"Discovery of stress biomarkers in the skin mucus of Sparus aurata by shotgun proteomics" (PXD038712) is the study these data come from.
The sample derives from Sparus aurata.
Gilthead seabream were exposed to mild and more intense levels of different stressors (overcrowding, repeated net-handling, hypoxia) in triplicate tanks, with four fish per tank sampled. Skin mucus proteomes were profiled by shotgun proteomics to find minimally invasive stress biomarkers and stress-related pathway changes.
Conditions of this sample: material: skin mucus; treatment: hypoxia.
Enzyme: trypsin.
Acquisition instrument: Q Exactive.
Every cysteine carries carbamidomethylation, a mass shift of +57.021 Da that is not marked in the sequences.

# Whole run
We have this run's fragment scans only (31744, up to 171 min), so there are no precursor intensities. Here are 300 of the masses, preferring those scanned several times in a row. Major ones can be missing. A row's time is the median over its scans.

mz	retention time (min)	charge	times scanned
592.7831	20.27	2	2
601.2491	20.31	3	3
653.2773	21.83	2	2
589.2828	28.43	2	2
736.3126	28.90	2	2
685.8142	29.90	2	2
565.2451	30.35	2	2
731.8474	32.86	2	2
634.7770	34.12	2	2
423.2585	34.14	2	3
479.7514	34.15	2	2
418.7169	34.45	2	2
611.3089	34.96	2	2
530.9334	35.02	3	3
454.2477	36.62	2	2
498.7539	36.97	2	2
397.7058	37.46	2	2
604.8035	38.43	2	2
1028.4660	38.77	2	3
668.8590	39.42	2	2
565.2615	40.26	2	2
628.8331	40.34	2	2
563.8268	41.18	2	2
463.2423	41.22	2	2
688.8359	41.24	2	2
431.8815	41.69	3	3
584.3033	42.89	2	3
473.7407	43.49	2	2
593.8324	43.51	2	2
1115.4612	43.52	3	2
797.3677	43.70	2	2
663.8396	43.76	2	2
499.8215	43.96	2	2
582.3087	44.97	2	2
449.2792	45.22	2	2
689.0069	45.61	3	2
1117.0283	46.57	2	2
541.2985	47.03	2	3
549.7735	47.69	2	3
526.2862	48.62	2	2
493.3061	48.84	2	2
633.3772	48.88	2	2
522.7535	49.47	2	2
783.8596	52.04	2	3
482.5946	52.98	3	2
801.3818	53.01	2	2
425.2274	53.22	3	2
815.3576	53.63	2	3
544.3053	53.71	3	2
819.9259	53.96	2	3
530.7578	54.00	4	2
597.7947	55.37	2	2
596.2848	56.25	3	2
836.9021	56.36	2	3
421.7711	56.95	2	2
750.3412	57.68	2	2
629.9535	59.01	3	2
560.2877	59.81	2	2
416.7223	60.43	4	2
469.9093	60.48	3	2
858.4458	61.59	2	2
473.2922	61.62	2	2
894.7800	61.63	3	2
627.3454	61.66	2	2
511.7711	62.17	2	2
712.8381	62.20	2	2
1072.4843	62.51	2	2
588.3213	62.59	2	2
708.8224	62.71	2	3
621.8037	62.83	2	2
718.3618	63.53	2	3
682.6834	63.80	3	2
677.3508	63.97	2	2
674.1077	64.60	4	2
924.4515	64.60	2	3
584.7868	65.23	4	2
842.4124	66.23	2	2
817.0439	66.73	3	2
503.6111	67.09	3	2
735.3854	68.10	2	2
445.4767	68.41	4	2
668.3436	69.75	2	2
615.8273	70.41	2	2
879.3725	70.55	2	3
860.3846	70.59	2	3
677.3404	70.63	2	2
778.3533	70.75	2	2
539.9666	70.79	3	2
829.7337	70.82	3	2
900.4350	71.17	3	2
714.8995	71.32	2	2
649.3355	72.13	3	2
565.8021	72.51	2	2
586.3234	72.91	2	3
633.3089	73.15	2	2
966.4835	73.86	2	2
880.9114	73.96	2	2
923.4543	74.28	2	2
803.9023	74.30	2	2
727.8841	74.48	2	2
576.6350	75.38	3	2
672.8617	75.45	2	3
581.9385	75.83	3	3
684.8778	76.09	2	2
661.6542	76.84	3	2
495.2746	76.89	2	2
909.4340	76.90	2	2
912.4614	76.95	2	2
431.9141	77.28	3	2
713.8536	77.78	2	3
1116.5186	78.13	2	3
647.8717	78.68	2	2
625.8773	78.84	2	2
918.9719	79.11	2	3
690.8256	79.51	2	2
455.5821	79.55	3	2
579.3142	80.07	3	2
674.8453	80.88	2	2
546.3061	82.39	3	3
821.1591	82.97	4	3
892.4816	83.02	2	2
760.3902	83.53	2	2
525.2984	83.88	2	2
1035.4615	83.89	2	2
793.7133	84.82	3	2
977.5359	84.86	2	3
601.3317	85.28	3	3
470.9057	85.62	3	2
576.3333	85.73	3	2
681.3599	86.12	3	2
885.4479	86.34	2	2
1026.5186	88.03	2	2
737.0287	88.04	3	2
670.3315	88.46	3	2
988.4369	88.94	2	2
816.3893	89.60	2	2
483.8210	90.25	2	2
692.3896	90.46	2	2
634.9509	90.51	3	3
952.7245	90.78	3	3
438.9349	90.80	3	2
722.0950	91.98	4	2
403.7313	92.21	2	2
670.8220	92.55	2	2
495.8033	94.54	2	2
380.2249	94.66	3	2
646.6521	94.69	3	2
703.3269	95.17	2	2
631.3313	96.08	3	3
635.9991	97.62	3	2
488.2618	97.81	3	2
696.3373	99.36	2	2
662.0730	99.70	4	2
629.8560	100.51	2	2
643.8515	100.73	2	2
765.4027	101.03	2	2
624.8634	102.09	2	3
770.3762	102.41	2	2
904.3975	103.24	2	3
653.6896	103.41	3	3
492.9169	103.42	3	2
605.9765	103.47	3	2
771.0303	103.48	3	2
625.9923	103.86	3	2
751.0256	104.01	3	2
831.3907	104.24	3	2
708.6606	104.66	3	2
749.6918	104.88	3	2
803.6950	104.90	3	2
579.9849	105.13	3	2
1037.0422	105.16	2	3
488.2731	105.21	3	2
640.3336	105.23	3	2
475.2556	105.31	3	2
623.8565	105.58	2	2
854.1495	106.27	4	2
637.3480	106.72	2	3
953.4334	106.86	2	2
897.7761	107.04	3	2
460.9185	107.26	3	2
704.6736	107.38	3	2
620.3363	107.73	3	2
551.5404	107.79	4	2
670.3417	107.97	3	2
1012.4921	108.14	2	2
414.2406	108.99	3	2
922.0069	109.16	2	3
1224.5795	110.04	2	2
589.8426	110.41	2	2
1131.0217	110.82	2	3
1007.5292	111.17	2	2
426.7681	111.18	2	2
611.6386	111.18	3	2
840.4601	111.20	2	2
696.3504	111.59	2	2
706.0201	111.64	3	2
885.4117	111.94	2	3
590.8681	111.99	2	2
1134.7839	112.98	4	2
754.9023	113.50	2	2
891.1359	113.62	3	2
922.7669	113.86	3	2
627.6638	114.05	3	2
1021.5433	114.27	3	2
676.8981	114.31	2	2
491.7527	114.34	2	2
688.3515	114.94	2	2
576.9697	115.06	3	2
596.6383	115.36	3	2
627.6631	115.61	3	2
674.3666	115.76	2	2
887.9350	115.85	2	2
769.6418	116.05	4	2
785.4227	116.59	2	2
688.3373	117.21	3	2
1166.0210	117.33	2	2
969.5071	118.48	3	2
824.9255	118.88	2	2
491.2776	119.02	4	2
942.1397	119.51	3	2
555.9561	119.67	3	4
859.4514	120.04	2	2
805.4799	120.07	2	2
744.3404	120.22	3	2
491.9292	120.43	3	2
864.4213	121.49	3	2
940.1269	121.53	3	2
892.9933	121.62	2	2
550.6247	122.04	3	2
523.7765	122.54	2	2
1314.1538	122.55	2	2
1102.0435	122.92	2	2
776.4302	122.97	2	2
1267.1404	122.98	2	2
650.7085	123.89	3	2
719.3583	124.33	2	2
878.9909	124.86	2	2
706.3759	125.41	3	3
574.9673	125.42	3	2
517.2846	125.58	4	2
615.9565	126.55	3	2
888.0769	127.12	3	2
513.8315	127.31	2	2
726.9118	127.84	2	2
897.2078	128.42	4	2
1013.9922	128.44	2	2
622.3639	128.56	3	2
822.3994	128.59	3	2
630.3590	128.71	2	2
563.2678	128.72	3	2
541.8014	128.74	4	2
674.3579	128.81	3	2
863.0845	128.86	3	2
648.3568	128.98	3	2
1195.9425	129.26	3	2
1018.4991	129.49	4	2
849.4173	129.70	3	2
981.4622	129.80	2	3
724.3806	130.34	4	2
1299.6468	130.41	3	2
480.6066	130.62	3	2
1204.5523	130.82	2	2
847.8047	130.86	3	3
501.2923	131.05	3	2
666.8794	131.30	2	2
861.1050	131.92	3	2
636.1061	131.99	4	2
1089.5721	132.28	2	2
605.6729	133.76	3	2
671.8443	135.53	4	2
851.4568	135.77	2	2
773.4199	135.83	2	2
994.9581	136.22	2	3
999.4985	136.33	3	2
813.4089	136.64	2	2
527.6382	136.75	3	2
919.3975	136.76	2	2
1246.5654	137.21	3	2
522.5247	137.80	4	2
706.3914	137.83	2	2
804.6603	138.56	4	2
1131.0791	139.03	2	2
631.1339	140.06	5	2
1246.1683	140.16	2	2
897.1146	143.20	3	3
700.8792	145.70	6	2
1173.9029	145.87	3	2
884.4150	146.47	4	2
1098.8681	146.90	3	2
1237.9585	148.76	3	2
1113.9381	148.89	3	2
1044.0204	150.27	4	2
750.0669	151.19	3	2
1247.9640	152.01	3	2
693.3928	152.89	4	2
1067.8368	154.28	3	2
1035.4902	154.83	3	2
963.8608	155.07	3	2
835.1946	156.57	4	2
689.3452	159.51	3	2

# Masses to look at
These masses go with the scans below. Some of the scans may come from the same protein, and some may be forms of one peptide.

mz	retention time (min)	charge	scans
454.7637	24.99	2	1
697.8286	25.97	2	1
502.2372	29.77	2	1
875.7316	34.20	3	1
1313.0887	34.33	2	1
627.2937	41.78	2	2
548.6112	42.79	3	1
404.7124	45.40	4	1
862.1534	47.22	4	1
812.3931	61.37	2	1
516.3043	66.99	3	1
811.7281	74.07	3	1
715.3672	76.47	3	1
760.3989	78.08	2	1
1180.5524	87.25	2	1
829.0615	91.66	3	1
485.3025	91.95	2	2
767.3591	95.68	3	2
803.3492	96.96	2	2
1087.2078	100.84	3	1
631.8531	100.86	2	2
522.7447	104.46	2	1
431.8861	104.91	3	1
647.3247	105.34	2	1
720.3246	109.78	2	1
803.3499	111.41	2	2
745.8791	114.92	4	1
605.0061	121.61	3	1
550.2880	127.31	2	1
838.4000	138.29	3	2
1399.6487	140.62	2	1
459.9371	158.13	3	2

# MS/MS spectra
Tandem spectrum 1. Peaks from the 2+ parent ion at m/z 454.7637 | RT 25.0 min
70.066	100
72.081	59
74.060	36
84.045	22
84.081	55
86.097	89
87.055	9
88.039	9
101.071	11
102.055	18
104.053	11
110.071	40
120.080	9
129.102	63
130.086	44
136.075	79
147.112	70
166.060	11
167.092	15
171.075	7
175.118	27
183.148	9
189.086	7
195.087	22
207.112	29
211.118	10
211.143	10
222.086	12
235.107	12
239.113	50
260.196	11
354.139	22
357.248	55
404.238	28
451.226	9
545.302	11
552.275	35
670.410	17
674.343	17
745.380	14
Likeliest peptide: THDVVPLK, very high
Protein: E3 ubiquitin-protein ligase TRIM39-like (LOC115586077, A0A671UEK1)
Fragment annotation: [(70.066, "imm P"), (86.097, "imm L/I"), (147.112, "y1"), (129.102, "y1-H2O"), (72.081, "imm V"), (357.248, "y3"), (84.081, "imm K-NH3"), (239.113, "b2"), (130.086, "y1-NH3"), (110.071, "imm H"), (74.060, "a1"), (552.275, "b5"), (404.238, "y7^2"), (354.139, "b3"), (670.410, "y6"), (260.196, "y2"), (211.143, "int(PL)"), (211.118, "a2"), (183.148, "int(PL-CO)"), (88.039, "imm D"), (451.226, "int(HDVV)")]

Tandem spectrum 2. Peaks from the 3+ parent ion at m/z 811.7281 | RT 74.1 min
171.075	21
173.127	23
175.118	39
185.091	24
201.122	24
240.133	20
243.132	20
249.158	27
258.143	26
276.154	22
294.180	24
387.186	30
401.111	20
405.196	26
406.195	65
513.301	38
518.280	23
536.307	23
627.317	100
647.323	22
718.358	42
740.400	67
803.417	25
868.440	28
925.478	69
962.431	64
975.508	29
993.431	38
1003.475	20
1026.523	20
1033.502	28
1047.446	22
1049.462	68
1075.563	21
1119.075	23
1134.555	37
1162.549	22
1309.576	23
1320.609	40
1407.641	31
Likeliest peptide: RAAAAADLANTSGETDTVAEIEEK, very high
Protein: ATP-dependent clpX-like chaperone, mitochondrial (CLPX, A0A671V6I4)
Fragment annotation: [(627.317, "b7"), (925.478, "b10"), (740.400, "b8"), (718.358, "y6"), (1320.609, "y12"), (1134.555, "y10"), (1407.641, "y13"), (387.186, "y3-H2O"), (1033.502, "y9"), (405.196, "y3"), (258.143, "y2-H2O"), (201.122, "int(TV)"), (173.127, "int(TV-CO)"), (518.280, "y4"), (276.154, "y2"), (647.323, "y5"), (1026.523, "b11"), (243.132, "int(EI)")]

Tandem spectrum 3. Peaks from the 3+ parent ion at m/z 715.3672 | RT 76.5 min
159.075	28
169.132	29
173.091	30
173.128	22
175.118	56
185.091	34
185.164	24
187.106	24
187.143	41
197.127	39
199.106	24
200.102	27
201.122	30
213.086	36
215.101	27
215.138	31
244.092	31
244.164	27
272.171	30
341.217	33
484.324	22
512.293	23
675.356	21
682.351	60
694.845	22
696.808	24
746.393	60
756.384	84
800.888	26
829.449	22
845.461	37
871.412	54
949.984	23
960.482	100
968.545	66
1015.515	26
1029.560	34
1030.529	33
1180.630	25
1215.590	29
Likeliest peptide: RVQQYAVDVTLDPDTAQPK, high
Protein: a variant or close relative of E3 ubiquitin-protein ligase TRIM39-like (LOC115586077, A0A671UEK1)
Fragment annotation: [(960.482, "b8"), (756.384, "y7"), (746.393, "b6"), (871.412, "y8"), (845.461, "b7"), (244.164, "y2"), (800.888, "b14^2"), (512.293, "b4"), (675.356, "b5")]

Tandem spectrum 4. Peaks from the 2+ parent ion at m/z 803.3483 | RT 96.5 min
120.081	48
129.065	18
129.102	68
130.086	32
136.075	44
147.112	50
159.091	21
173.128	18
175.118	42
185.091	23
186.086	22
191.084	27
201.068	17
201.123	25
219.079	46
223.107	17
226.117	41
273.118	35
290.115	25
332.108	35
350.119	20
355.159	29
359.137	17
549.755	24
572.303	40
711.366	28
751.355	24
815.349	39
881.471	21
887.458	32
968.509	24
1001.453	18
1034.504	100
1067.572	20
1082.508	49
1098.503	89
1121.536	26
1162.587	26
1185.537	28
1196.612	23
Likeliest peptide: MSMASPSVGSM[Oxidation]FMAR, low; MSMASPSVGSMFM[Oxidation]AR, low
Protein: Keratin 5 (LOC115584555, A0A671UA90) (or a close relative)
Fragment annotation (best match): [(1034.504, "y10-CH4SO"), (1098.503, "y10"), (120.081, "imm F"), (219.079, "b2"), (175.118, "y1"), (815.349, "y7"), (332.108, "b3-H2O"), (1185.537, "y11"), (191.084, "a2"), (1121.536, "y11-CH4SO"), (290.115, "int(SMA)"), (751.355, "y7-CH4SO"), (549.755, "y10^2"), (350.119, "b3"), (1001.453, "y9"), (201.068, "b2-H2O")]

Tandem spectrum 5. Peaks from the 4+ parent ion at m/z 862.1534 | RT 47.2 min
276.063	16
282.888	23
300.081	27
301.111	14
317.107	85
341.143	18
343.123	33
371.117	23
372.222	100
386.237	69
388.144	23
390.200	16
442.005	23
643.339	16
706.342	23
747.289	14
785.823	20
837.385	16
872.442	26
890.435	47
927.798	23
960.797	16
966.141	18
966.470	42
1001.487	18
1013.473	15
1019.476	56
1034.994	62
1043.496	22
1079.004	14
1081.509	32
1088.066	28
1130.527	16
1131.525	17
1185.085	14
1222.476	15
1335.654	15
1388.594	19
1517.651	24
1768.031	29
Likeliest peptide: unidentified

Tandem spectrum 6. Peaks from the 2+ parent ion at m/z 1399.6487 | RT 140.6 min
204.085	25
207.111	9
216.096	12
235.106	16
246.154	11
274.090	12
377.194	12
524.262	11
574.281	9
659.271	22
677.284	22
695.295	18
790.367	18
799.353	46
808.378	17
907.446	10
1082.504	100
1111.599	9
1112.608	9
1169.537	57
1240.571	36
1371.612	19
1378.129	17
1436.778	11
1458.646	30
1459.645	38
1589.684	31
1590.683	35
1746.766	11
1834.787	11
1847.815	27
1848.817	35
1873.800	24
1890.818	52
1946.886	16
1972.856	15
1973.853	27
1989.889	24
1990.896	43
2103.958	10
Likeliest peptide: SFSSQSAIVGSRMSMASPSVGSMFMAR as its M+2 isotope, very high
Protein: Keratin 5 (LOC115584555, A0A671UA90) (or a close relative)
Fragment annotation: [(1082.504, "y10"), (1169.537, "y11"), (799.353, "y7"), (1459.645, "y14 13C"), (1240.571, "y12"), (1590.683, "y15 13C"), (1589.684, "y15"), (1458.646, "y14"), (677.284, "b7-H2O"), (1371.612, "y13"), (790.367, "b8-H2O"), (695.295, "b7"), (808.378, "b8"), (235.106, "b2"), (377.194, "y3"), (216.096, "int(SQ)"), (524.262, "y4"), (246.154, "y2"), (907.446, "b9"), (207.111, "a2")]

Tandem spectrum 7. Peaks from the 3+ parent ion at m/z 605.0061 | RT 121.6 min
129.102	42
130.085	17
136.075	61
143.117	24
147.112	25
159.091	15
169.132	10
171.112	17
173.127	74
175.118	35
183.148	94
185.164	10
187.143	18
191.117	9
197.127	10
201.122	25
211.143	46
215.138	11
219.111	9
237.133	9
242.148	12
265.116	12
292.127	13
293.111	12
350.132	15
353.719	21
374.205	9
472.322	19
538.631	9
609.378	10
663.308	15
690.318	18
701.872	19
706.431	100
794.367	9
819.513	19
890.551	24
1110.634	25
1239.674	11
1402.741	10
Likeliest peptide: none found

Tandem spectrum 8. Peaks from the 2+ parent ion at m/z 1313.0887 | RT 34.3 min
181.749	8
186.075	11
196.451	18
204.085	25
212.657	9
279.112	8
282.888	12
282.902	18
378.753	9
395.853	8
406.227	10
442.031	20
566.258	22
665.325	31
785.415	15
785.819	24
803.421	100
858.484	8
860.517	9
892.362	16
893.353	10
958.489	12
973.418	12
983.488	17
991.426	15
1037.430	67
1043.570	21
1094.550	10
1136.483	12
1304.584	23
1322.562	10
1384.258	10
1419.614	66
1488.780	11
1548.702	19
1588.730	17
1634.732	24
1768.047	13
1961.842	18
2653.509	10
Likeliest peptide: ASSSSSEQQVSKPGEVPCDVCTGTK, high
Protein: a variant or close relative of E3 ubiquitin-protein ligase TRIM39-like (LOC115586077, A0A671UEK1)
Fragment annotation: [(1037.430, "y9"), (1419.614, "y13"), (665.325, "y6"), (1634.732, "y15"), (566.258, "y5"), (1588.730, "b16"), (892.362, "b9"), (991.426, "b10"), (973.418, "b10-H2O"), (1322.562, "y12"), (406.227, "y4")]

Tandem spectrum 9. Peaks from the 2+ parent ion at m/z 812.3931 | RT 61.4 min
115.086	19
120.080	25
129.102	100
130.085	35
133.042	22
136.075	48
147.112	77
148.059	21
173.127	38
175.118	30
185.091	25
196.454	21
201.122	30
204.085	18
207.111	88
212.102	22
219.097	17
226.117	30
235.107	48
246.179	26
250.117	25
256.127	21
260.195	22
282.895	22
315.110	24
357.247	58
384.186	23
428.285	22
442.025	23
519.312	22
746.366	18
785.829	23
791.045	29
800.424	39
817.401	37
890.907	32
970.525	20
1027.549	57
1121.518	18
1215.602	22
Likeliest peptide: SFSSGMGGLGSHSSVVK, very high
Protein: DnaJ heat shock protein family (Hsp40) member B1b (dnajb1b, A0A671WZC5)
Fragment annotation: [(129.102, "y1-H2O"), (207.111, "a2"), (147.112, "y1"), (1027.549, "y11"), (235.107, "b2"), (800.424, "y8"), (130.085, "y1-NH3"), (246.179, "y2"), (120.080, "imm F"), (519.312, "y5"), (1215.602, "y13"), (970.525, "y10")]

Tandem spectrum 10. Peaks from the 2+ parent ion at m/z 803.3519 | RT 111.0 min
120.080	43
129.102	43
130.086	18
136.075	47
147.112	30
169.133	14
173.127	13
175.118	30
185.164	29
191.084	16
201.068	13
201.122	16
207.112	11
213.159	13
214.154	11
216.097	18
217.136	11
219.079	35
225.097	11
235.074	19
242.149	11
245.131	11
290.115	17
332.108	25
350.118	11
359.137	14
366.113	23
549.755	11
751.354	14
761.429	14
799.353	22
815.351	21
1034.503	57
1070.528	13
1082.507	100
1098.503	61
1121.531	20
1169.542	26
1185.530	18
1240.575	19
Likeliest peptide: MSMASPSVGSM[Oxidation]FMAR, low; MSMASPSVGSMFM[Oxidation]AR, low
Protein: Keratin 5 (LOC115584555, A0A671UA90) (or a close relative)
Fragment annotation (best match): [(1098.503, "y10"), (1034.503, "y10-CH4SO"), (120.080, "imm F"), (219.079, "b2"), (175.118, "y1"), (332.108, "b3-H2O"), (815.351, "y7"), (1121.531, "y11-CH4SO"), (1185.530, "y11"), (290.115, "int(SMA)"), (191.084, "a2"), (751.354, "y7-CH4SO"), (201.068, "b2-H2O"), (549.755, "y10^2"), (350.118, "b3")]

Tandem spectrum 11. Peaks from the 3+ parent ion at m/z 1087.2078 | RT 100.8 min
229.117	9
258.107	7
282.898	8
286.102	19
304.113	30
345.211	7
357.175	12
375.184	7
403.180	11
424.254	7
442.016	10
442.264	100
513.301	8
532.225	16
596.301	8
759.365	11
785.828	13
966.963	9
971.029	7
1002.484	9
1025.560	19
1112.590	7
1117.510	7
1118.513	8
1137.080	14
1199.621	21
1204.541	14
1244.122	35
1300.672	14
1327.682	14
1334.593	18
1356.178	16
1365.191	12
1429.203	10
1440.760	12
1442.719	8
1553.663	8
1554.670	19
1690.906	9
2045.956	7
Likeliest peptide: SSEVEQLSQSEDHLHLLQSSPSLNTAPPTK, very high
Protein: a variant or close relative of E3 ubiquitin-protein ligase TRIM39-like (LOC115586077, A0A671UEK1)
Fragment annotation: [(442.264, "y4"), (1244.122, "y23^2"), (304.113, "b3"), (1199.621, "y12"), (1025.560, "y10"), (286.102, "b3-H2O"), (1356.178, "y25-NH3^2"), (532.225, "b5"), (1327.682, "y13"), (1300.672, "y24^2"), (1440.760, "y14"), (357.175, "int(VEQ)"), (403.180, "b4"), (1429.203, "y26^2"), (1690.906, "y16"), (229.117, "int(EV)"), (966.963, "b17^2"), (513.301, "y5"), (424.254, "y4-H2O"), (1112.590, "y11"), (971.029, "y18^2"), (375.184, "a4"), (345.211, "y3"), (258.107, "int(EQ)")]

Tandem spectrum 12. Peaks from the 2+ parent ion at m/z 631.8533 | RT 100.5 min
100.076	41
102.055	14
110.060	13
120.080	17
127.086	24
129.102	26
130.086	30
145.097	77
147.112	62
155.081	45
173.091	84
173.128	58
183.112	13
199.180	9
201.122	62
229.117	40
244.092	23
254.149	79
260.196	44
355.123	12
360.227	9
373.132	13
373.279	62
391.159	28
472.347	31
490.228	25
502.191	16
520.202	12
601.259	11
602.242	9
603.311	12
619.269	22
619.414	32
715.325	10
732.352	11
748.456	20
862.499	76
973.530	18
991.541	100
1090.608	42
Likeliest peptide: ATVENEFVLLK, very high
Protein: Keratin 5 (LOC115584555, A0A671UA90) (or a close relative)
Fragment annotation: [(991.541, "y8"), (173.091, "b2"), (254.149, "b3-H2O"), (145.097, "a2"), (862.499, "y7"), (201.122, "int(TV)"), (147.112, "y1"), (373.279, "y3"), (173.128, "int(TV-CO)"), (155.081, "b2-H2O"), (260.196, "y2"), (1090.608, "y9"), (229.117, "int(VE)"), (619.414, "y5"), (472.347, "y4"), (130.086, "y1-NH3"), (391.159, "int(NEF)"), (129.102, "y1-H2O"), (490.228, "int(NEFV)"), (244.092, "int(EN)"), (748.456, "y6"), (973.530, "y8-H2O"), (120.080, "imm F"), (102.055, "imm E"), (373.132, "int(ENE)"), (183.112, "int(TV-H2O)"), (520.202, "int(ENEF)"), (355.123, "int(ENE-H2O)"), (360.227, "int(FVL)")]

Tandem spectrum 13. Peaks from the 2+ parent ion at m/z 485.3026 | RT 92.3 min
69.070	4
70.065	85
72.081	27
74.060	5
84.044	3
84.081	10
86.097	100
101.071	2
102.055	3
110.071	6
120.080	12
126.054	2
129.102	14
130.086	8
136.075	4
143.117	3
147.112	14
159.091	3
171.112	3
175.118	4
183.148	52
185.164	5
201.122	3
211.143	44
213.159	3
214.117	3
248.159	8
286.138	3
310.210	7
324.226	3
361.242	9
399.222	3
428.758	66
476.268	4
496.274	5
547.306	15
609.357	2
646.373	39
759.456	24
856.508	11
Likeliest peptide: IPLVADLTK, very high
Protein: Peroxiredoxin-1 (prdx2, A0A671XQC7)
Fragment annotation: [(86.097, "imm L/I"), (70.065, "imm P"), (428.758, "y8^2"), (183.148, "a2"), (211.143, "b2"), (646.373, "y6"), (72.081, "imm V"), (759.456, "y7"), (547.306, "y5"), (147.112, "y1"), (129.102, "y1-H2O"), (856.508, "y8"), (84.081, "imm K-NH3"), (361.242, "y3"), (248.159, "y2"), (130.086, "y1-NH3"), (310.210, "int(PLV)"), (74.060, "imm T"), (496.274, "int(PLVAD)"), (185.164, "int(LV-CO)"), (476.268, "y4"), (213.159, "int(LV)"), (324.226, "b3"), (143.117, "int(VA-CO)"), (399.222, "int(LVAD)"), (286.138, "int(VAD)"), (171.112, "int(VA)"), (609.357, "b6")]

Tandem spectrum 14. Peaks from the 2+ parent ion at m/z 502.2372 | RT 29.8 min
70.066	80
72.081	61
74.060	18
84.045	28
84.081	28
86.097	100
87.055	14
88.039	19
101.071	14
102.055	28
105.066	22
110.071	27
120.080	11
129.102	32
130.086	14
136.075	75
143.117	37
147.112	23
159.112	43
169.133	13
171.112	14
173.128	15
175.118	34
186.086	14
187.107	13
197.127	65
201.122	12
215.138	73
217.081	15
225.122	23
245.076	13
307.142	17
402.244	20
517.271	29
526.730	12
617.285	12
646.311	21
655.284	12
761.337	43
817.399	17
Likeliest peptide: ELDEDNIR, very high
Protein: Coactosin-like protein (COTL1, A0A671UQZ4)
Fragment annotation: [(86.097, "imm L/I"), (215.138, "a2"), (761.337, "y6"), (175.118, "y1"), (517.271, "y4"), (102.055, "a1"), (84.045, "imm E-H2O"), (225.122, "b2-H2O"), (646.311, "y5"), (402.244, "y3"), (88.039, "imm D"), (87.055, "imm N")]

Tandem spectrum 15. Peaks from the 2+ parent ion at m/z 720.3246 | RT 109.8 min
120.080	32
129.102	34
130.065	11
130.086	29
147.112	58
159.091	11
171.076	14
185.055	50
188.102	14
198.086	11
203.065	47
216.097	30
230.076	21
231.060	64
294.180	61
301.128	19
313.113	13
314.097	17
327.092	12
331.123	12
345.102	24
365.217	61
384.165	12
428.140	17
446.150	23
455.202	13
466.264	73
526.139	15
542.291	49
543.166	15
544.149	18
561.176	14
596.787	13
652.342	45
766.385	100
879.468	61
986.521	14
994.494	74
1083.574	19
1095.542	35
Likeliest peptide: DDNTDINWTAFK, very high
Protein: Coactosin-like protein (COTL1, A0A671UQZ4)
Fragment annotation: [(766.385, "y6"), (994.494, "y8"), (466.264, "y4"), (231.060, "b2"), (365.217, "y3"), (879.468, "y7"), (294.180, "y2"), (147.112, "y1"), (203.065, "a2"), (652.342, "y5"), (1095.542, "y9"), (129.102, "y1-H2O"), (120.080, "imm F"), (216.097, "int(NT)"), (130.086, "y1-NH3"), (345.102, "b3"), (446.150, "b4"), (230.076, "int(DN)"), (301.128, "int(NW)"), (544.149, "b5-NH3"), (428.140, "b4-H2O"), (543.166, "b5-H2O"), (188.102, "int(NT-CO)"), (561.176, "b5"), (596.787, "y10-NH3^2"), (313.113, "int(DNT-H2O)"), (331.123, "int(DNT)"), (327.092, "b3-H2O"), (198.086, "int(NT-H2O)"), (159.091, "imm W")]

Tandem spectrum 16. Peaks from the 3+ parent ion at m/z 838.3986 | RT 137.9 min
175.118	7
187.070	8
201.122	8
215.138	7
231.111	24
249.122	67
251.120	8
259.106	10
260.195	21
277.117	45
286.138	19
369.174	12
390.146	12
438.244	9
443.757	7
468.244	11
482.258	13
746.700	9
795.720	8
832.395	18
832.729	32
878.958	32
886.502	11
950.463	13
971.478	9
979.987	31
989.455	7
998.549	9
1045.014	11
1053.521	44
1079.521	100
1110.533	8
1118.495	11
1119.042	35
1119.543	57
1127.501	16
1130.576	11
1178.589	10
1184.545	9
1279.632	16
Likeliest peptide: EFMFSDLRELDEDNIRNELK, high
Protein: Coactosin-like protein (COTL1, A0A671UQZ4)
Fragment annotation: [(249.122, "a2"), (1119.543, "y18^2 13C"), (277.117, "b2"), (1053.521, "y17^2"), (1119.042, "y18^2"), (832.729, "prec-NH3^3"), (878.958, "y14^2"), (979.987, "y16^2"), (260.195, "y2"), (832.395, "prec-H2O^3"), (1127.501, "b18^2"), (390.146, "b3-H2O"), (1118.495, "b18-H2O^2"), (886.502, "y7"), (1130.576, "y9"), (1045.014, "y17-NH3^2"), (259.106, "b2-H2O"), (971.478, "y16-NH3^2"), (1110.533, "y18-NH3^2"), (443.757, "y7^2")]

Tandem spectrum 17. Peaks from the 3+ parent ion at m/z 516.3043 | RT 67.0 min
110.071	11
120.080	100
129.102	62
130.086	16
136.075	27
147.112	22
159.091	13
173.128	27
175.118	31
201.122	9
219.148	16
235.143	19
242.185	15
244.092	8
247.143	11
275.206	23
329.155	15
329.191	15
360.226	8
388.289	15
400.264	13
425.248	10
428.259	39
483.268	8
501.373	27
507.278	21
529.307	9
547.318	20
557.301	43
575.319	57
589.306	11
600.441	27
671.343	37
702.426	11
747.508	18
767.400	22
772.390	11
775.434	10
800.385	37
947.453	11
Likeliest peptide: RATVENEFVLLKK, very high
Protein: Keratin 5 (LOC115584555, A0A671UA90) (or a close relative)
Fragment annotation: [(120.080, "imm F"), (129.102, "y1-H2O"), (557.301, "b5"), (428.259, "b4"), (800.385, "b7"), (671.343, "b6"), (501.373, "y4"), (600.441, "y5"), (173.128, "int(TV-CO)"), (275.206, "y2"), (147.112, "y1"), (747.508, "y6"), (130.086, "y1-NH3"), (219.148, "int(FV-CO)"), (242.185, "int(LK)"), (388.289, "y3"), (329.191, "b3"), (400.264, "a4"), (247.143, "int(FV)"), (772.390, "a7"), (947.453, "b8"), (529.307, "a5"), (201.122, "int(TV)"), (244.092, "int(EN)"), (360.226, "int(FVL)")]

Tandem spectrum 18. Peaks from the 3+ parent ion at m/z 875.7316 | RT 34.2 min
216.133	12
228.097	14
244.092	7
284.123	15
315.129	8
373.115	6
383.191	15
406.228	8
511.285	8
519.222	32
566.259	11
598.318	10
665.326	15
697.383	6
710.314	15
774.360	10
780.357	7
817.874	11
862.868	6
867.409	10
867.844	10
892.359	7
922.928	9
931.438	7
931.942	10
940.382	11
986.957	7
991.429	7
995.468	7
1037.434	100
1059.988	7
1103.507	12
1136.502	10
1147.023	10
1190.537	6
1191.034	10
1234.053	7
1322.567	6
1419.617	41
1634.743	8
Same neutral mass as scan 8, at another charge and at about the same time. Shared peaks include that scan's b10, y4, y5, y6, y9, y12, y13 and y15.
Likeliest peptide: ASSSSSEQQVSKPGEVPCDVCTGTK, very high
Protein: a variant or close relative of E3 ubiquitin-protein ligase TRIM39-like (LOC115586077, A0A671UEK1)
Fragment annotation: [(1037.434, "y9"), (1419.617, "y13"), (519.222, "y9^2"), (710.314, "y13^2"), (284.123, "int(PGE)"), (665.326, "y6"), (383.191, "int(PGEV)"), (228.097, "b3-H2O"), (216.133, "int(SK)"), (1103.507, "y20^2"), (817.874, "y15^2"), (940.382, "y8"), (566.259, "y5"), (1191.034, "y22^2 13C"), (867.409, "y16^2"), (1147.023, "y21^2"), (931.942, "y17^2 13C"), (774.360, "y14^2"), (1136.502, "y10"), (922.928, "y17-NH3^2"), (315.129, "b4-H2O"), (406.228, "y4"), (1634.743, "y15"), (931.438, "y17^2"), (991.429, "b10"), (986.957, "y18-NH3^2"), (1059.988, "y19^2"), (780.357, "y7"), (995.468, "y18^2"), (1234.053, "y23^2"), (892.359, "b9"), (1190.537, "y22^2"), (1322.567, "y12"), (373.115, "int(PCD)")]

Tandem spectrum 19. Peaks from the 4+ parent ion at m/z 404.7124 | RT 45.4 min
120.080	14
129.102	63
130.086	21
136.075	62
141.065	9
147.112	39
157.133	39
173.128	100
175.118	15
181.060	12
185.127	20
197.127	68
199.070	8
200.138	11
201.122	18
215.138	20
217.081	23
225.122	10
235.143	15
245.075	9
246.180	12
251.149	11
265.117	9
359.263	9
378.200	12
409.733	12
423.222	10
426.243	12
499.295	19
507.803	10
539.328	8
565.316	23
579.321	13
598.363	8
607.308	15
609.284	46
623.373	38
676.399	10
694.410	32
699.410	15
Likeliest peptide: ELDEDNIRNELKK, high
Protein: Coactosin-like protein (COTL1, A0A671UQZ4)
Fragment annotation: [(129.102, "y1-H2O"), (147.112, "y1"), (565.316, "y9^2"), (130.086, "y1-NH3"), (215.138, "a2"), (499.295, "y8-NH3^2"), (225.122, "b2-H2O"), (507.803, "y8^2")]

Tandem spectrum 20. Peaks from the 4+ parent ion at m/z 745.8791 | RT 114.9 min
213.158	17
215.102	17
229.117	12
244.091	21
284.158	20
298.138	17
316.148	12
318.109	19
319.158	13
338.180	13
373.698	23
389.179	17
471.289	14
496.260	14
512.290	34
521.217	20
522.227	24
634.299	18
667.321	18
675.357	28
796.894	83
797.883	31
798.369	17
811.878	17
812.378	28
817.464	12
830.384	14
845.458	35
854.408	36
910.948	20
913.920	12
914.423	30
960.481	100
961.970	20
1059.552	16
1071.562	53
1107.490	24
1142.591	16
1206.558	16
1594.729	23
Likeliest peptide: RVQQYAVDVTLDPDTAHPNLILSDDGK, very high
Protein: a variant or close relative of E3 ubiquitin-protein ligase TRIM39-like (LOC115586077, A0A671UEK1)
Fragment annotation: [(960.481, "b8"), (796.894, "y15^2"), (1071.562, "y10"), (854.408, "y16^2"), (845.458, "b7"), (512.290, "b4"), (675.357, "b5"), (522.227, "int(PDTAH)"), (373.698, "b6^2"), (521.217, "y5"), (910.948, "y17^2"), (634.299, "y6"), (298.138, "int(DVT-H2O)"), (215.102, "int(VD)"), (1142.591, "b10-H2O"), (1059.552, "b9"), (338.180, "b5^2"), (319.158, "y3"), (316.148, "int(DVT)"), (817.464, "a7"), (229.117, "int(LD)")]

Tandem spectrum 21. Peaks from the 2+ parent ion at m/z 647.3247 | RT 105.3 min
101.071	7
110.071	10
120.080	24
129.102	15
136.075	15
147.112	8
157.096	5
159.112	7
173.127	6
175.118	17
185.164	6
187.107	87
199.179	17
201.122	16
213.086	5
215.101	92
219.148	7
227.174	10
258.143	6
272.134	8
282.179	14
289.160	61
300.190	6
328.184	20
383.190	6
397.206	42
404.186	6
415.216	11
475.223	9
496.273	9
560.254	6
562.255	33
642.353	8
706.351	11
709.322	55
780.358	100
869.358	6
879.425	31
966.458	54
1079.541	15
Likeliest peptide: DVLSVAFSADNR, very high
Protein: Small ribosomal subunit protein RACK1 (RACK1, A0A671VDH3)
Fragment annotation: [(780.358, "y7"), (215.101, "b2"), (187.107, "a2"), (289.160, "y2"), (709.322, "y6"), (966.458, "y9"), (397.206, "b4-H2O"), (562.255, "y5"), (879.425, "y8"), (120.080, "imm F"), (328.184, "b3"), (175.118, "y1"), (201.122, "int(LS)"), (1079.541, "y10"), (415.216, "b4"), (475.223, "y4"), (496.273, "b5-H2O"), (272.134, "y2-NH3"), (173.127, "int(LS-CO)"), (300.190, "a3"), (258.143, "int(SVA)"), (404.186, "y3")]

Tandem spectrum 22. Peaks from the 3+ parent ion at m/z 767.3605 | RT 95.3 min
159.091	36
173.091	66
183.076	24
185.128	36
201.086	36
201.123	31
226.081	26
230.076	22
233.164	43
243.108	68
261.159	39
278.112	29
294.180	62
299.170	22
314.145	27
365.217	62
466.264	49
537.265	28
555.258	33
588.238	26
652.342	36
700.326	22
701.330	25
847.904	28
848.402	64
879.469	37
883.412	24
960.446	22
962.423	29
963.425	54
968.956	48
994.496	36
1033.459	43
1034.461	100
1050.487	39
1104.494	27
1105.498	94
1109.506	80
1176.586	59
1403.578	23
Compared with scan 15, the neutral mass is about 860.43 Da heavier. Shared peaks include scan 15's y2, y3, y4, y5, y7 and y8.
Likeliest peptide: EAYNQVRDDNTDINWTAFK, very high
Protein: Coactosin-like protein (COTL1, A0A671UQZ4)
Fragment annotation: [(173.091, "a2"), (294.180, "y2"), (365.217, "y3"), (466.264, "y4"), (968.956, "y16^2"), (1050.487, "y17^2"), (879.469, "y7"), (994.496, "y8"), (201.086, "b2"), (652.342, "y5"), (159.091, "imm W"), (847.904, "y14^2"), (588.238, "b5-H2O"), (183.076, "b2-H2O"), (1403.578, "b12-H2O"), (960.446, "y16-NH3^2")]
Probably mixed in: LANQAADFYGDAFK [z=2] - b2 185.128, b3 299.170, y5 537.265, y6 700.326, y8 962.423, y9 1033.459, y10 1104.494

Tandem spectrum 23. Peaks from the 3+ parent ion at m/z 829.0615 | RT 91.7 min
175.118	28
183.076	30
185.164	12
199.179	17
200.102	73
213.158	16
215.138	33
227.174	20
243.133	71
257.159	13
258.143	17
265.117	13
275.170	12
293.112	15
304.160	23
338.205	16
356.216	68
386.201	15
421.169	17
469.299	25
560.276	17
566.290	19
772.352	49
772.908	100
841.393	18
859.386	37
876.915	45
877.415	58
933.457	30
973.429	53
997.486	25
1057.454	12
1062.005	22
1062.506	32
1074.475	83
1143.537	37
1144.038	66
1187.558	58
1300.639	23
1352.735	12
Likeliest peptide: AQYEQIAANSRAEAETWYQQK, high
Protein: Keratin 5 (LOC115584555, A0A671UA90) (or a close relative)
Fragment annotation: [(200.102, "b2"), (1144.038, "y19^2 13C"), (877.415, "y15^2 13C"), (876.915, "y15^2"), (1143.537, "y19^2"), (1062.506, "y18^2 13C"), (183.076, "b2-NH3"), (933.457, "y16^2"), (997.486, "y17^2"), (1062.005, "y18^2"), (566.290, "y4"), (841.393, "y14^2"), (421.169, "int(QYE)"), (258.143, "y2-NH3"), (386.201, "y3-NH3"), (257.159, "y2-H2O"), (275.170, "y2")]

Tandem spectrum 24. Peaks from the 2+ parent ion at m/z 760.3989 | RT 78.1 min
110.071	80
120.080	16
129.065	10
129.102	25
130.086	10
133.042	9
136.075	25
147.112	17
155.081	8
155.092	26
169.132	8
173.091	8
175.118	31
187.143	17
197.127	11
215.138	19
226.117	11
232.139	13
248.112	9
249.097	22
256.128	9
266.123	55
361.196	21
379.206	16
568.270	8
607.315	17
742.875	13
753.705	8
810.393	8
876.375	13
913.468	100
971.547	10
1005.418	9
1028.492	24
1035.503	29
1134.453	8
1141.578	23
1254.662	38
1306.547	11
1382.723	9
Likeliest peptide: HQLIDPVENLEGR, very high
Protein: a variant or close relative of E3 ubiquitin-protein ligase TRIM39-like (LOC115586077, A0A671UEK1)
Fragment annotation: [(913.468, "y8"), (110.071, "imm H"), (266.123, "b2"), (1254.662, "y11"), (175.118, "y1"), (1028.492, "y9"), (1141.578, "y10"), (249.097, "b2-NH3"), (361.196, "b3-H2O"), (607.315, "b5"), (379.206, "b3"), (232.139, "y2"), (197.127, "int(PV)"), (1382.723, "y12"), (248.112, "b2-H2O"), (169.132, "int(PV-CO)")]

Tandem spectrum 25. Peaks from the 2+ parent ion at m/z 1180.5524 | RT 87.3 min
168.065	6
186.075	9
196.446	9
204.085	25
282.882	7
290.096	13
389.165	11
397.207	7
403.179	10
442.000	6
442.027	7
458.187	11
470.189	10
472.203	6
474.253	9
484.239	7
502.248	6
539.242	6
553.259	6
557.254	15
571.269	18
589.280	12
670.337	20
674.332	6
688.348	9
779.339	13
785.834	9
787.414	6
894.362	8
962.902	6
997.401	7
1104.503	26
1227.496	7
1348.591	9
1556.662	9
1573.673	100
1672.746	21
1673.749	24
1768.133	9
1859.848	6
Likeliest peptide: VSSDLSVVPENEPLDSDTEAEK, high
Protein: Myosin IXB (MYO9B, A0A671YTT9)
Fragment annotation: [(1573.673, "y14"), (1104.503, "y10"), (1673.749, "y15 13C"), (1672.746, "y15"), (670.337, "b7-H2O"), (571.269, "b6-H2O"), (779.339, "y7"), (290.096, "int(SSD)"), (589.280, "b6"), (389.165, "b4"), (470.189, "int(PENE)"), (403.179, "int(SSDL)"), (688.348, "b7"), (1556.662, "y14-NH3"), (474.253, "a5"), (894.362, "y8"), (484.239, "b5-H2O"), (787.414, "b8"), (502.248, "b5")]

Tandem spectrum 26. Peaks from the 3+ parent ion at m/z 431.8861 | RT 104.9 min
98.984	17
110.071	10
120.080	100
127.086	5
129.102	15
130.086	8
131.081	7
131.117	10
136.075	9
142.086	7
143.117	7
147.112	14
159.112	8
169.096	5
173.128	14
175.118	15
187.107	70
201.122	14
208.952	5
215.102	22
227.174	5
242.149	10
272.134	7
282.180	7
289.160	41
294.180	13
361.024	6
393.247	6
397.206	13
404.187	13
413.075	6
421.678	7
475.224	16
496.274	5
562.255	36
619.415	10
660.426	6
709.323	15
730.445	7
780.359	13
Same neutral mass as scan 21, in a different charge state and at about the same time. Shared peaks include that scan's b2, y1, y2, y3, y4, y5, y6 and y7.
Likeliest peptide: DVLSVAFSADNR, very high
Protein: Small ribosomal subunit protein RACK1 (RACK1, A0A671VDH3)
Fragment annotation: [(120.080, "imm F"), (187.107, "a2"), (289.160, "y2"), (562.255, "y5"), (215.102, "b2"), (475.224, "y4"), (175.118, "y1"), (709.323, "y6"), (173.128, "int(LS-CO)"), (201.122, "int(LS)"), (397.206, "b4-H2O"), (780.359, "y7"), (404.187, "y3"), (272.134, "y2-NH3"), (496.274, "b5-H2O")]

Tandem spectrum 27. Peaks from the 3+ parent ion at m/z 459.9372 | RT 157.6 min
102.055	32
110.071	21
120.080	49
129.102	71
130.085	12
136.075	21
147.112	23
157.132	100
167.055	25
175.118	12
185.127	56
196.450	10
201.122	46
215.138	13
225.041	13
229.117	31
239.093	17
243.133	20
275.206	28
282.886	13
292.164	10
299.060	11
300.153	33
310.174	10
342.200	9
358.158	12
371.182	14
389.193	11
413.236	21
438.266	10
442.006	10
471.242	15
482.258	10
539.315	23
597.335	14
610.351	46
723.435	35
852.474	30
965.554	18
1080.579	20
Likeliest peptide: LALDIEIATYKK, very high
Protein: Keratin 5 (LOC115584555, A0A671UA90) (or a close relative)
Fragment annotation: [(157.132, "a2"), (129.102, "y1-H2O"), (185.127, "b2"), (610.351, "y5"), (201.122, "int(LD-CO)"), (723.435, "y6"), (300.153, "int(ALD)"), (102.055, "imm E"), (229.117, "int(LD)"), (852.474, "y7"), (275.206, "y2"), (147.112, "y1"), (539.315, "y4"), (136.075, "imm Y"), (413.236, "b4"), (243.133, "int(IE)"), (1080.579, "y9"), (965.554, "y8"), (471.242, "int(LDIE)"), (597.335, "y10^2"), (215.138, "int(IE-CO)"), (358.158, "int(DIE)"), (130.085, "y1-NH3"), (292.164, "int(YK)"), (438.266, "y3"), (342.200, "int(LDI)")]

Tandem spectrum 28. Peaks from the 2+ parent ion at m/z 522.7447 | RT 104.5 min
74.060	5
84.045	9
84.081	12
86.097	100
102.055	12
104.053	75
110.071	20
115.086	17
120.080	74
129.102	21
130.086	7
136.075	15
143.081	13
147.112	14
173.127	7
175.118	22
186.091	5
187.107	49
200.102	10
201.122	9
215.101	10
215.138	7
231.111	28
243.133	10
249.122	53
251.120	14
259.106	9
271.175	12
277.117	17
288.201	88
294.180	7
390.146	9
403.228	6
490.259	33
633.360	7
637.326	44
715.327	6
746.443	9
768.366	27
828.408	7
Likeliest peptide: EFMFSDLR, very high
Protein: Coactosin-like protein (COTL1, A0A671UQZ4)
Fragment annotation: [(86.097, "imm L/I"), (288.201, "y2"), (104.053, "imm M"), (120.080, "imm F"), (249.122, "a2"), (637.326, "y5"), (490.259, "y4"), (768.366, "y6"), (175.118, "y1"), (277.117, "b2"), (271.175, "y2-NH3"), (102.055, "a1"), (84.045, "imm E-H2O"), (259.106, "b2-H2O"), (390.146, "b3-H2O"), (403.228, "y3")]

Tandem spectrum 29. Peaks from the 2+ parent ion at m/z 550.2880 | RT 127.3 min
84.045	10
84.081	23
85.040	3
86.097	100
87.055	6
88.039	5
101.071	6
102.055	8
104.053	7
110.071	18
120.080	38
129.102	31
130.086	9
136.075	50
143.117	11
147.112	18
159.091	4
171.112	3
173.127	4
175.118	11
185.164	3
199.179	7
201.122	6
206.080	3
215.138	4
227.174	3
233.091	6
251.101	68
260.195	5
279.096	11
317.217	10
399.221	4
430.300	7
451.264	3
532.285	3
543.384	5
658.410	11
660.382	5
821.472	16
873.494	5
Likeliest peptide: DYYDILGIK, very high
Protein: DnaJ heat shock protein family (Hsp40) member B1b (dnajb1b, A0A671WZC5)
Fragment annotation: [(86.097, "imm L/I"), (251.101, "a2"), (136.075, "imm Y"), (129.102, "y1-H2O"), (84.081, "imm K-NH3"), (147.112, "y1"), (821.472, "y7"), (143.117, "int(LG-CO)"), (658.410, "y6"), (279.096, "b2"), (317.217, "y3"), (130.086, "y1-NH3"), (430.300, "y4"), (199.179, "int(IL-CO)"), (543.384, "y5"), (88.039, "a1"), (260.195, "y2"), (399.221, "int(DILG)"), (171.112, "int(LG)"), (227.174, "int(IL)")]

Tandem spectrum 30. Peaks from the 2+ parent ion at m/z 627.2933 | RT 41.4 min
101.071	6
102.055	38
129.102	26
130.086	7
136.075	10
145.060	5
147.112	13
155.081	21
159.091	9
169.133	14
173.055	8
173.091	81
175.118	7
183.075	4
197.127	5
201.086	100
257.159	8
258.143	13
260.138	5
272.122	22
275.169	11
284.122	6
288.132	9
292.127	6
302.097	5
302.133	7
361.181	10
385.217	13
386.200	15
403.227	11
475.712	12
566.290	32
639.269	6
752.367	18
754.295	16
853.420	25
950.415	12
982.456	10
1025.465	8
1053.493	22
Likeliest peptide: AEAETWYQQK, very high
Protein: Keratin 5 (LOC115584555, A0A671UA90) (or a close relative)
Fragment annotation: [(201.086, "b2"), (173.091, "a2"), (102.055, "imm E"), (566.290, "y4"), (129.102, "y1-H2O"), (853.420, "y6"), (272.122, "b3"), (1053.493, "y8"), (752.367, "y5"), (386.200, "y3-NH3"), (258.143, "y2-NH3"), (385.217, "y3-H2O"), (147.112, "y1"), (275.169, "y2"), (403.227, "y3"), (982.456, "y7"), (136.075, "imm Y"), (159.091, "imm W"), (288.132, "int(TW)"), (257.159, "y2-H2O"), (130.086, "y1-NH3"), (302.133, "int(AET)"), (101.071, "imm Q"), (292.127, "int(YQ)"), (284.122, "int(AET-H2O)"), (260.138, "int(TW-CO)"), (183.075, "b2-H2O")]

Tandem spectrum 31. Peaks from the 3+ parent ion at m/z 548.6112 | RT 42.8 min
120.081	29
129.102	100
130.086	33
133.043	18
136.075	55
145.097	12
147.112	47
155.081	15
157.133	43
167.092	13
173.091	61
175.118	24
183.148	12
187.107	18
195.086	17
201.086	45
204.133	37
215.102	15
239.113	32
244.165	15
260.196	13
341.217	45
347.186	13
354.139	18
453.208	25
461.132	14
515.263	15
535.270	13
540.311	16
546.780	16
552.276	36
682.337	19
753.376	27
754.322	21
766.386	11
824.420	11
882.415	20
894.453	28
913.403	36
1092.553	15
Against scan 1, the neutral mass is about 735.30 Da heavier. Shared peaks include scan 1's b2, b3, b5 and y1. Shifted by that mass: scan 1's y3 to 1092.553 (y9 here).
Likeliest peptide: THDVVPLKEEYEGK, high
Protein: E3 ubiquitin-protein ligase TRIM39-like (LOC115586077, A0A671UEK1)
Fragment annotation: [(129.102, "y1-H2O"), (136.075, "imm Y"), (147.112, "y1"), (204.133, "y2"), (552.276, "b5"), (130.086, "y1-NH3"), (239.113, "b2"), (453.208, "b4"), (754.322, "y6"), (882.415, "y7"), (187.107, "y2-NH3"), (354.139, "b3"), (546.780, "y9^2"), (1092.553, "y9"), (167.092, "y3^2")]
Probably mixed in: AICAFADTTK [z=2] - y5 535.270, y6 682.337, y7 753.376, y8 913.403

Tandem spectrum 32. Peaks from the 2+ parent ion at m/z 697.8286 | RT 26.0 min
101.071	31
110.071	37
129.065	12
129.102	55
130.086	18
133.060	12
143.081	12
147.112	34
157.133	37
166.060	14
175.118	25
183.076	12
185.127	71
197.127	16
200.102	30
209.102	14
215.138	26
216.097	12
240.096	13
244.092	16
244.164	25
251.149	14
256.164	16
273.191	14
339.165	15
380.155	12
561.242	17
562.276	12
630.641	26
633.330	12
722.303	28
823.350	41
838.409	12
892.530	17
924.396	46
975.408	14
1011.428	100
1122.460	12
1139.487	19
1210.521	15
Likeliest peptide: LAAQSTTCCNLR, very high
Protein: Myosin IXB (MYO9B, A0A671YTT9)
Fragment annotation: [(1011.428, "y8"), (185.127, "b2"), (924.396, "y7"), (823.350, "y6"), (157.133, "a2"), (101.071, "imm Q"), (200.102, "int(AQ)"), (722.303, "y5"), (175.118, "y1"), (1139.487, "y9"), (561.242, "y9-H2O^2"), (256.164, "b3"), (1210.521, "y10"), (1122.460, "y9-NH3"), (562.276, "y4"), (143.081, "int(AA)"), (216.097, "int(QS)")]

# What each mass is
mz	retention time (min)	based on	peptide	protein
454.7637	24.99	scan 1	THDVVPLK	E3 ubiquitin-protein ligase TRIM39-like (A0A671UEK1)
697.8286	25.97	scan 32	LAAQSTTCCNLR	MYO9B
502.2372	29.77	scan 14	ELDEDNIR	COTL1
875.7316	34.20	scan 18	ASSSSSEQQVSKPGEVPCDVCTGTK	a variant or close relative of E3 ubiquitin-protein ligase TRIM39-like (A0A671UEK1)
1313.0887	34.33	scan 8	ASSSSSEQQVSKPGEVPCDVCTGTK	a variant or close relative of E3 ubiquitin-protein ligase TRIM39-like (A0A671UEK1)
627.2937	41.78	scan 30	AEAETWYQQK	Keratin 5 (A0A671UA90) (or a close relative)
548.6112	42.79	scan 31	THDVVPLKEEYEGK	E3 ubiquitin-protein ligase TRIM39-like (A0A671UEK1)
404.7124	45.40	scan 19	ELDEDNIRNELKK	COTL1
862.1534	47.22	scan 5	not assigned	-
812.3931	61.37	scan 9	SFSSGMGGLGSHSSVVK	dnajb1b
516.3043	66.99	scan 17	RATVENEFVLLKK	Keratin 5 (A0A671UA90) (or a close relative)
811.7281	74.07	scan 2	RAAAAADLANTSGETDTVAEIEEK	CLPX
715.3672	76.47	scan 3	RVQQYAVDVTLDPDTAQPK	a variant or close relative of E3 ubiquitin-protein ligase TRIM39-like (A0A671UEK1)
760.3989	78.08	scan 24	HQLIDPVENLEGR	a variant or close relative of E3 ubiquitin-protein ligase TRIM39-like (A0A671UEK1)
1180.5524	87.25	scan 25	VSSDLSVVPENEPLDSDTEAEK	MYO9B
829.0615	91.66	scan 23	AQYEQIAANSRAEAETWYQQK	Keratin 5 (A0A671UA90) (or a close relative)
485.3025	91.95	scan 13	IPLVADLTK	prdx2
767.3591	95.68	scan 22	EAYNQVRDDNTDINWTAFK	COTL1
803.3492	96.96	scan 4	MSMASPSVGSM[Oxidation]FMAR (site uncertain)	Keratin 5 (A0A671UA90) (or a close relative)
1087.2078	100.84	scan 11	SSEVEQLSQSEDHLHLLQSSPSLNTAPPTK	a variant or close relative of E3 ubiquitin-protein ligase TRIM39-like (A0A671UEK1)
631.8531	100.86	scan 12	ATVENEFVLLK	Keratin 5 (A0A671UA90) (or a close relative)
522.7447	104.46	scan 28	EFMFSDLR	COTL1
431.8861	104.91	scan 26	DVLSVAFSADNR	RACK1
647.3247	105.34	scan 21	DVLSVAFSADNR	RACK1
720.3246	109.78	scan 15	DDNTDINWTAFK	COTL1
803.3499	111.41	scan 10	MSMASPSVGSM[Oxidation]FMAR (site uncertain)	Keratin 5 (A0A671UA90) (or a close relative)
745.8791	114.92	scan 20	RVQQYAVDVTLDPDTAHPNLILSDDGK	a variant or close relative of E3 ubiquitin-protein ligase TRIM39-like (A0A671UEK1)
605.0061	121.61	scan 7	not assigned	-
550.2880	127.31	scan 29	DYYDILGIK	dnajb1b
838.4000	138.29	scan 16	EFMFSDLRELDEDNIRNELK	COTL1
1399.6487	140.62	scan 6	SFSSQSAIVGSRMSMASPSVGSMFMAR as its M+2 isotope	Keratin 5 (A0A671UA90) (or a close relative)
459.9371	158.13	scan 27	LALDIEIATYKK	Keratin 5 (A0A671UA90) (or a close relative)

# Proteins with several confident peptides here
- Scans 1, 3, 8, 11, 18, 20, 24 and 31: 7 peptides of E3 ubiquitin-protein ligase TRIM39-like (LOC115586077, A0A671UEK1) or of its close relatives.
- Scans 4, 6, 10, 12, 17, 23, 27 and 30: 7 peptides of Keratin 5 (LOC115584555, A0A671UA90). These scans cover residues 46-72, 253-265, 332-352 and 449-460 of its 561 residues.
- Scans 9 and 29: 2 peptides of DnaJ heat shock protein family (Hsp40) member B1b (dnajb1b, A0A671WZC5). These scans cover residues 4-12 and 149-165 of its 349 residues.
- Scans 14, 15, 16, 19, 22 and 28: 6 peptides of Coactosin-like protein (COTL1, A0A671UQZ4). These scans cover residues 12-30 and 111-131 of its 142 residues.
- Scans 25 and 32: 2 peptides of Myosin IXB (MYO9B, A0A671YTT9). These scans cover residues 27-38 and 1876-1897 of its 1959 residues.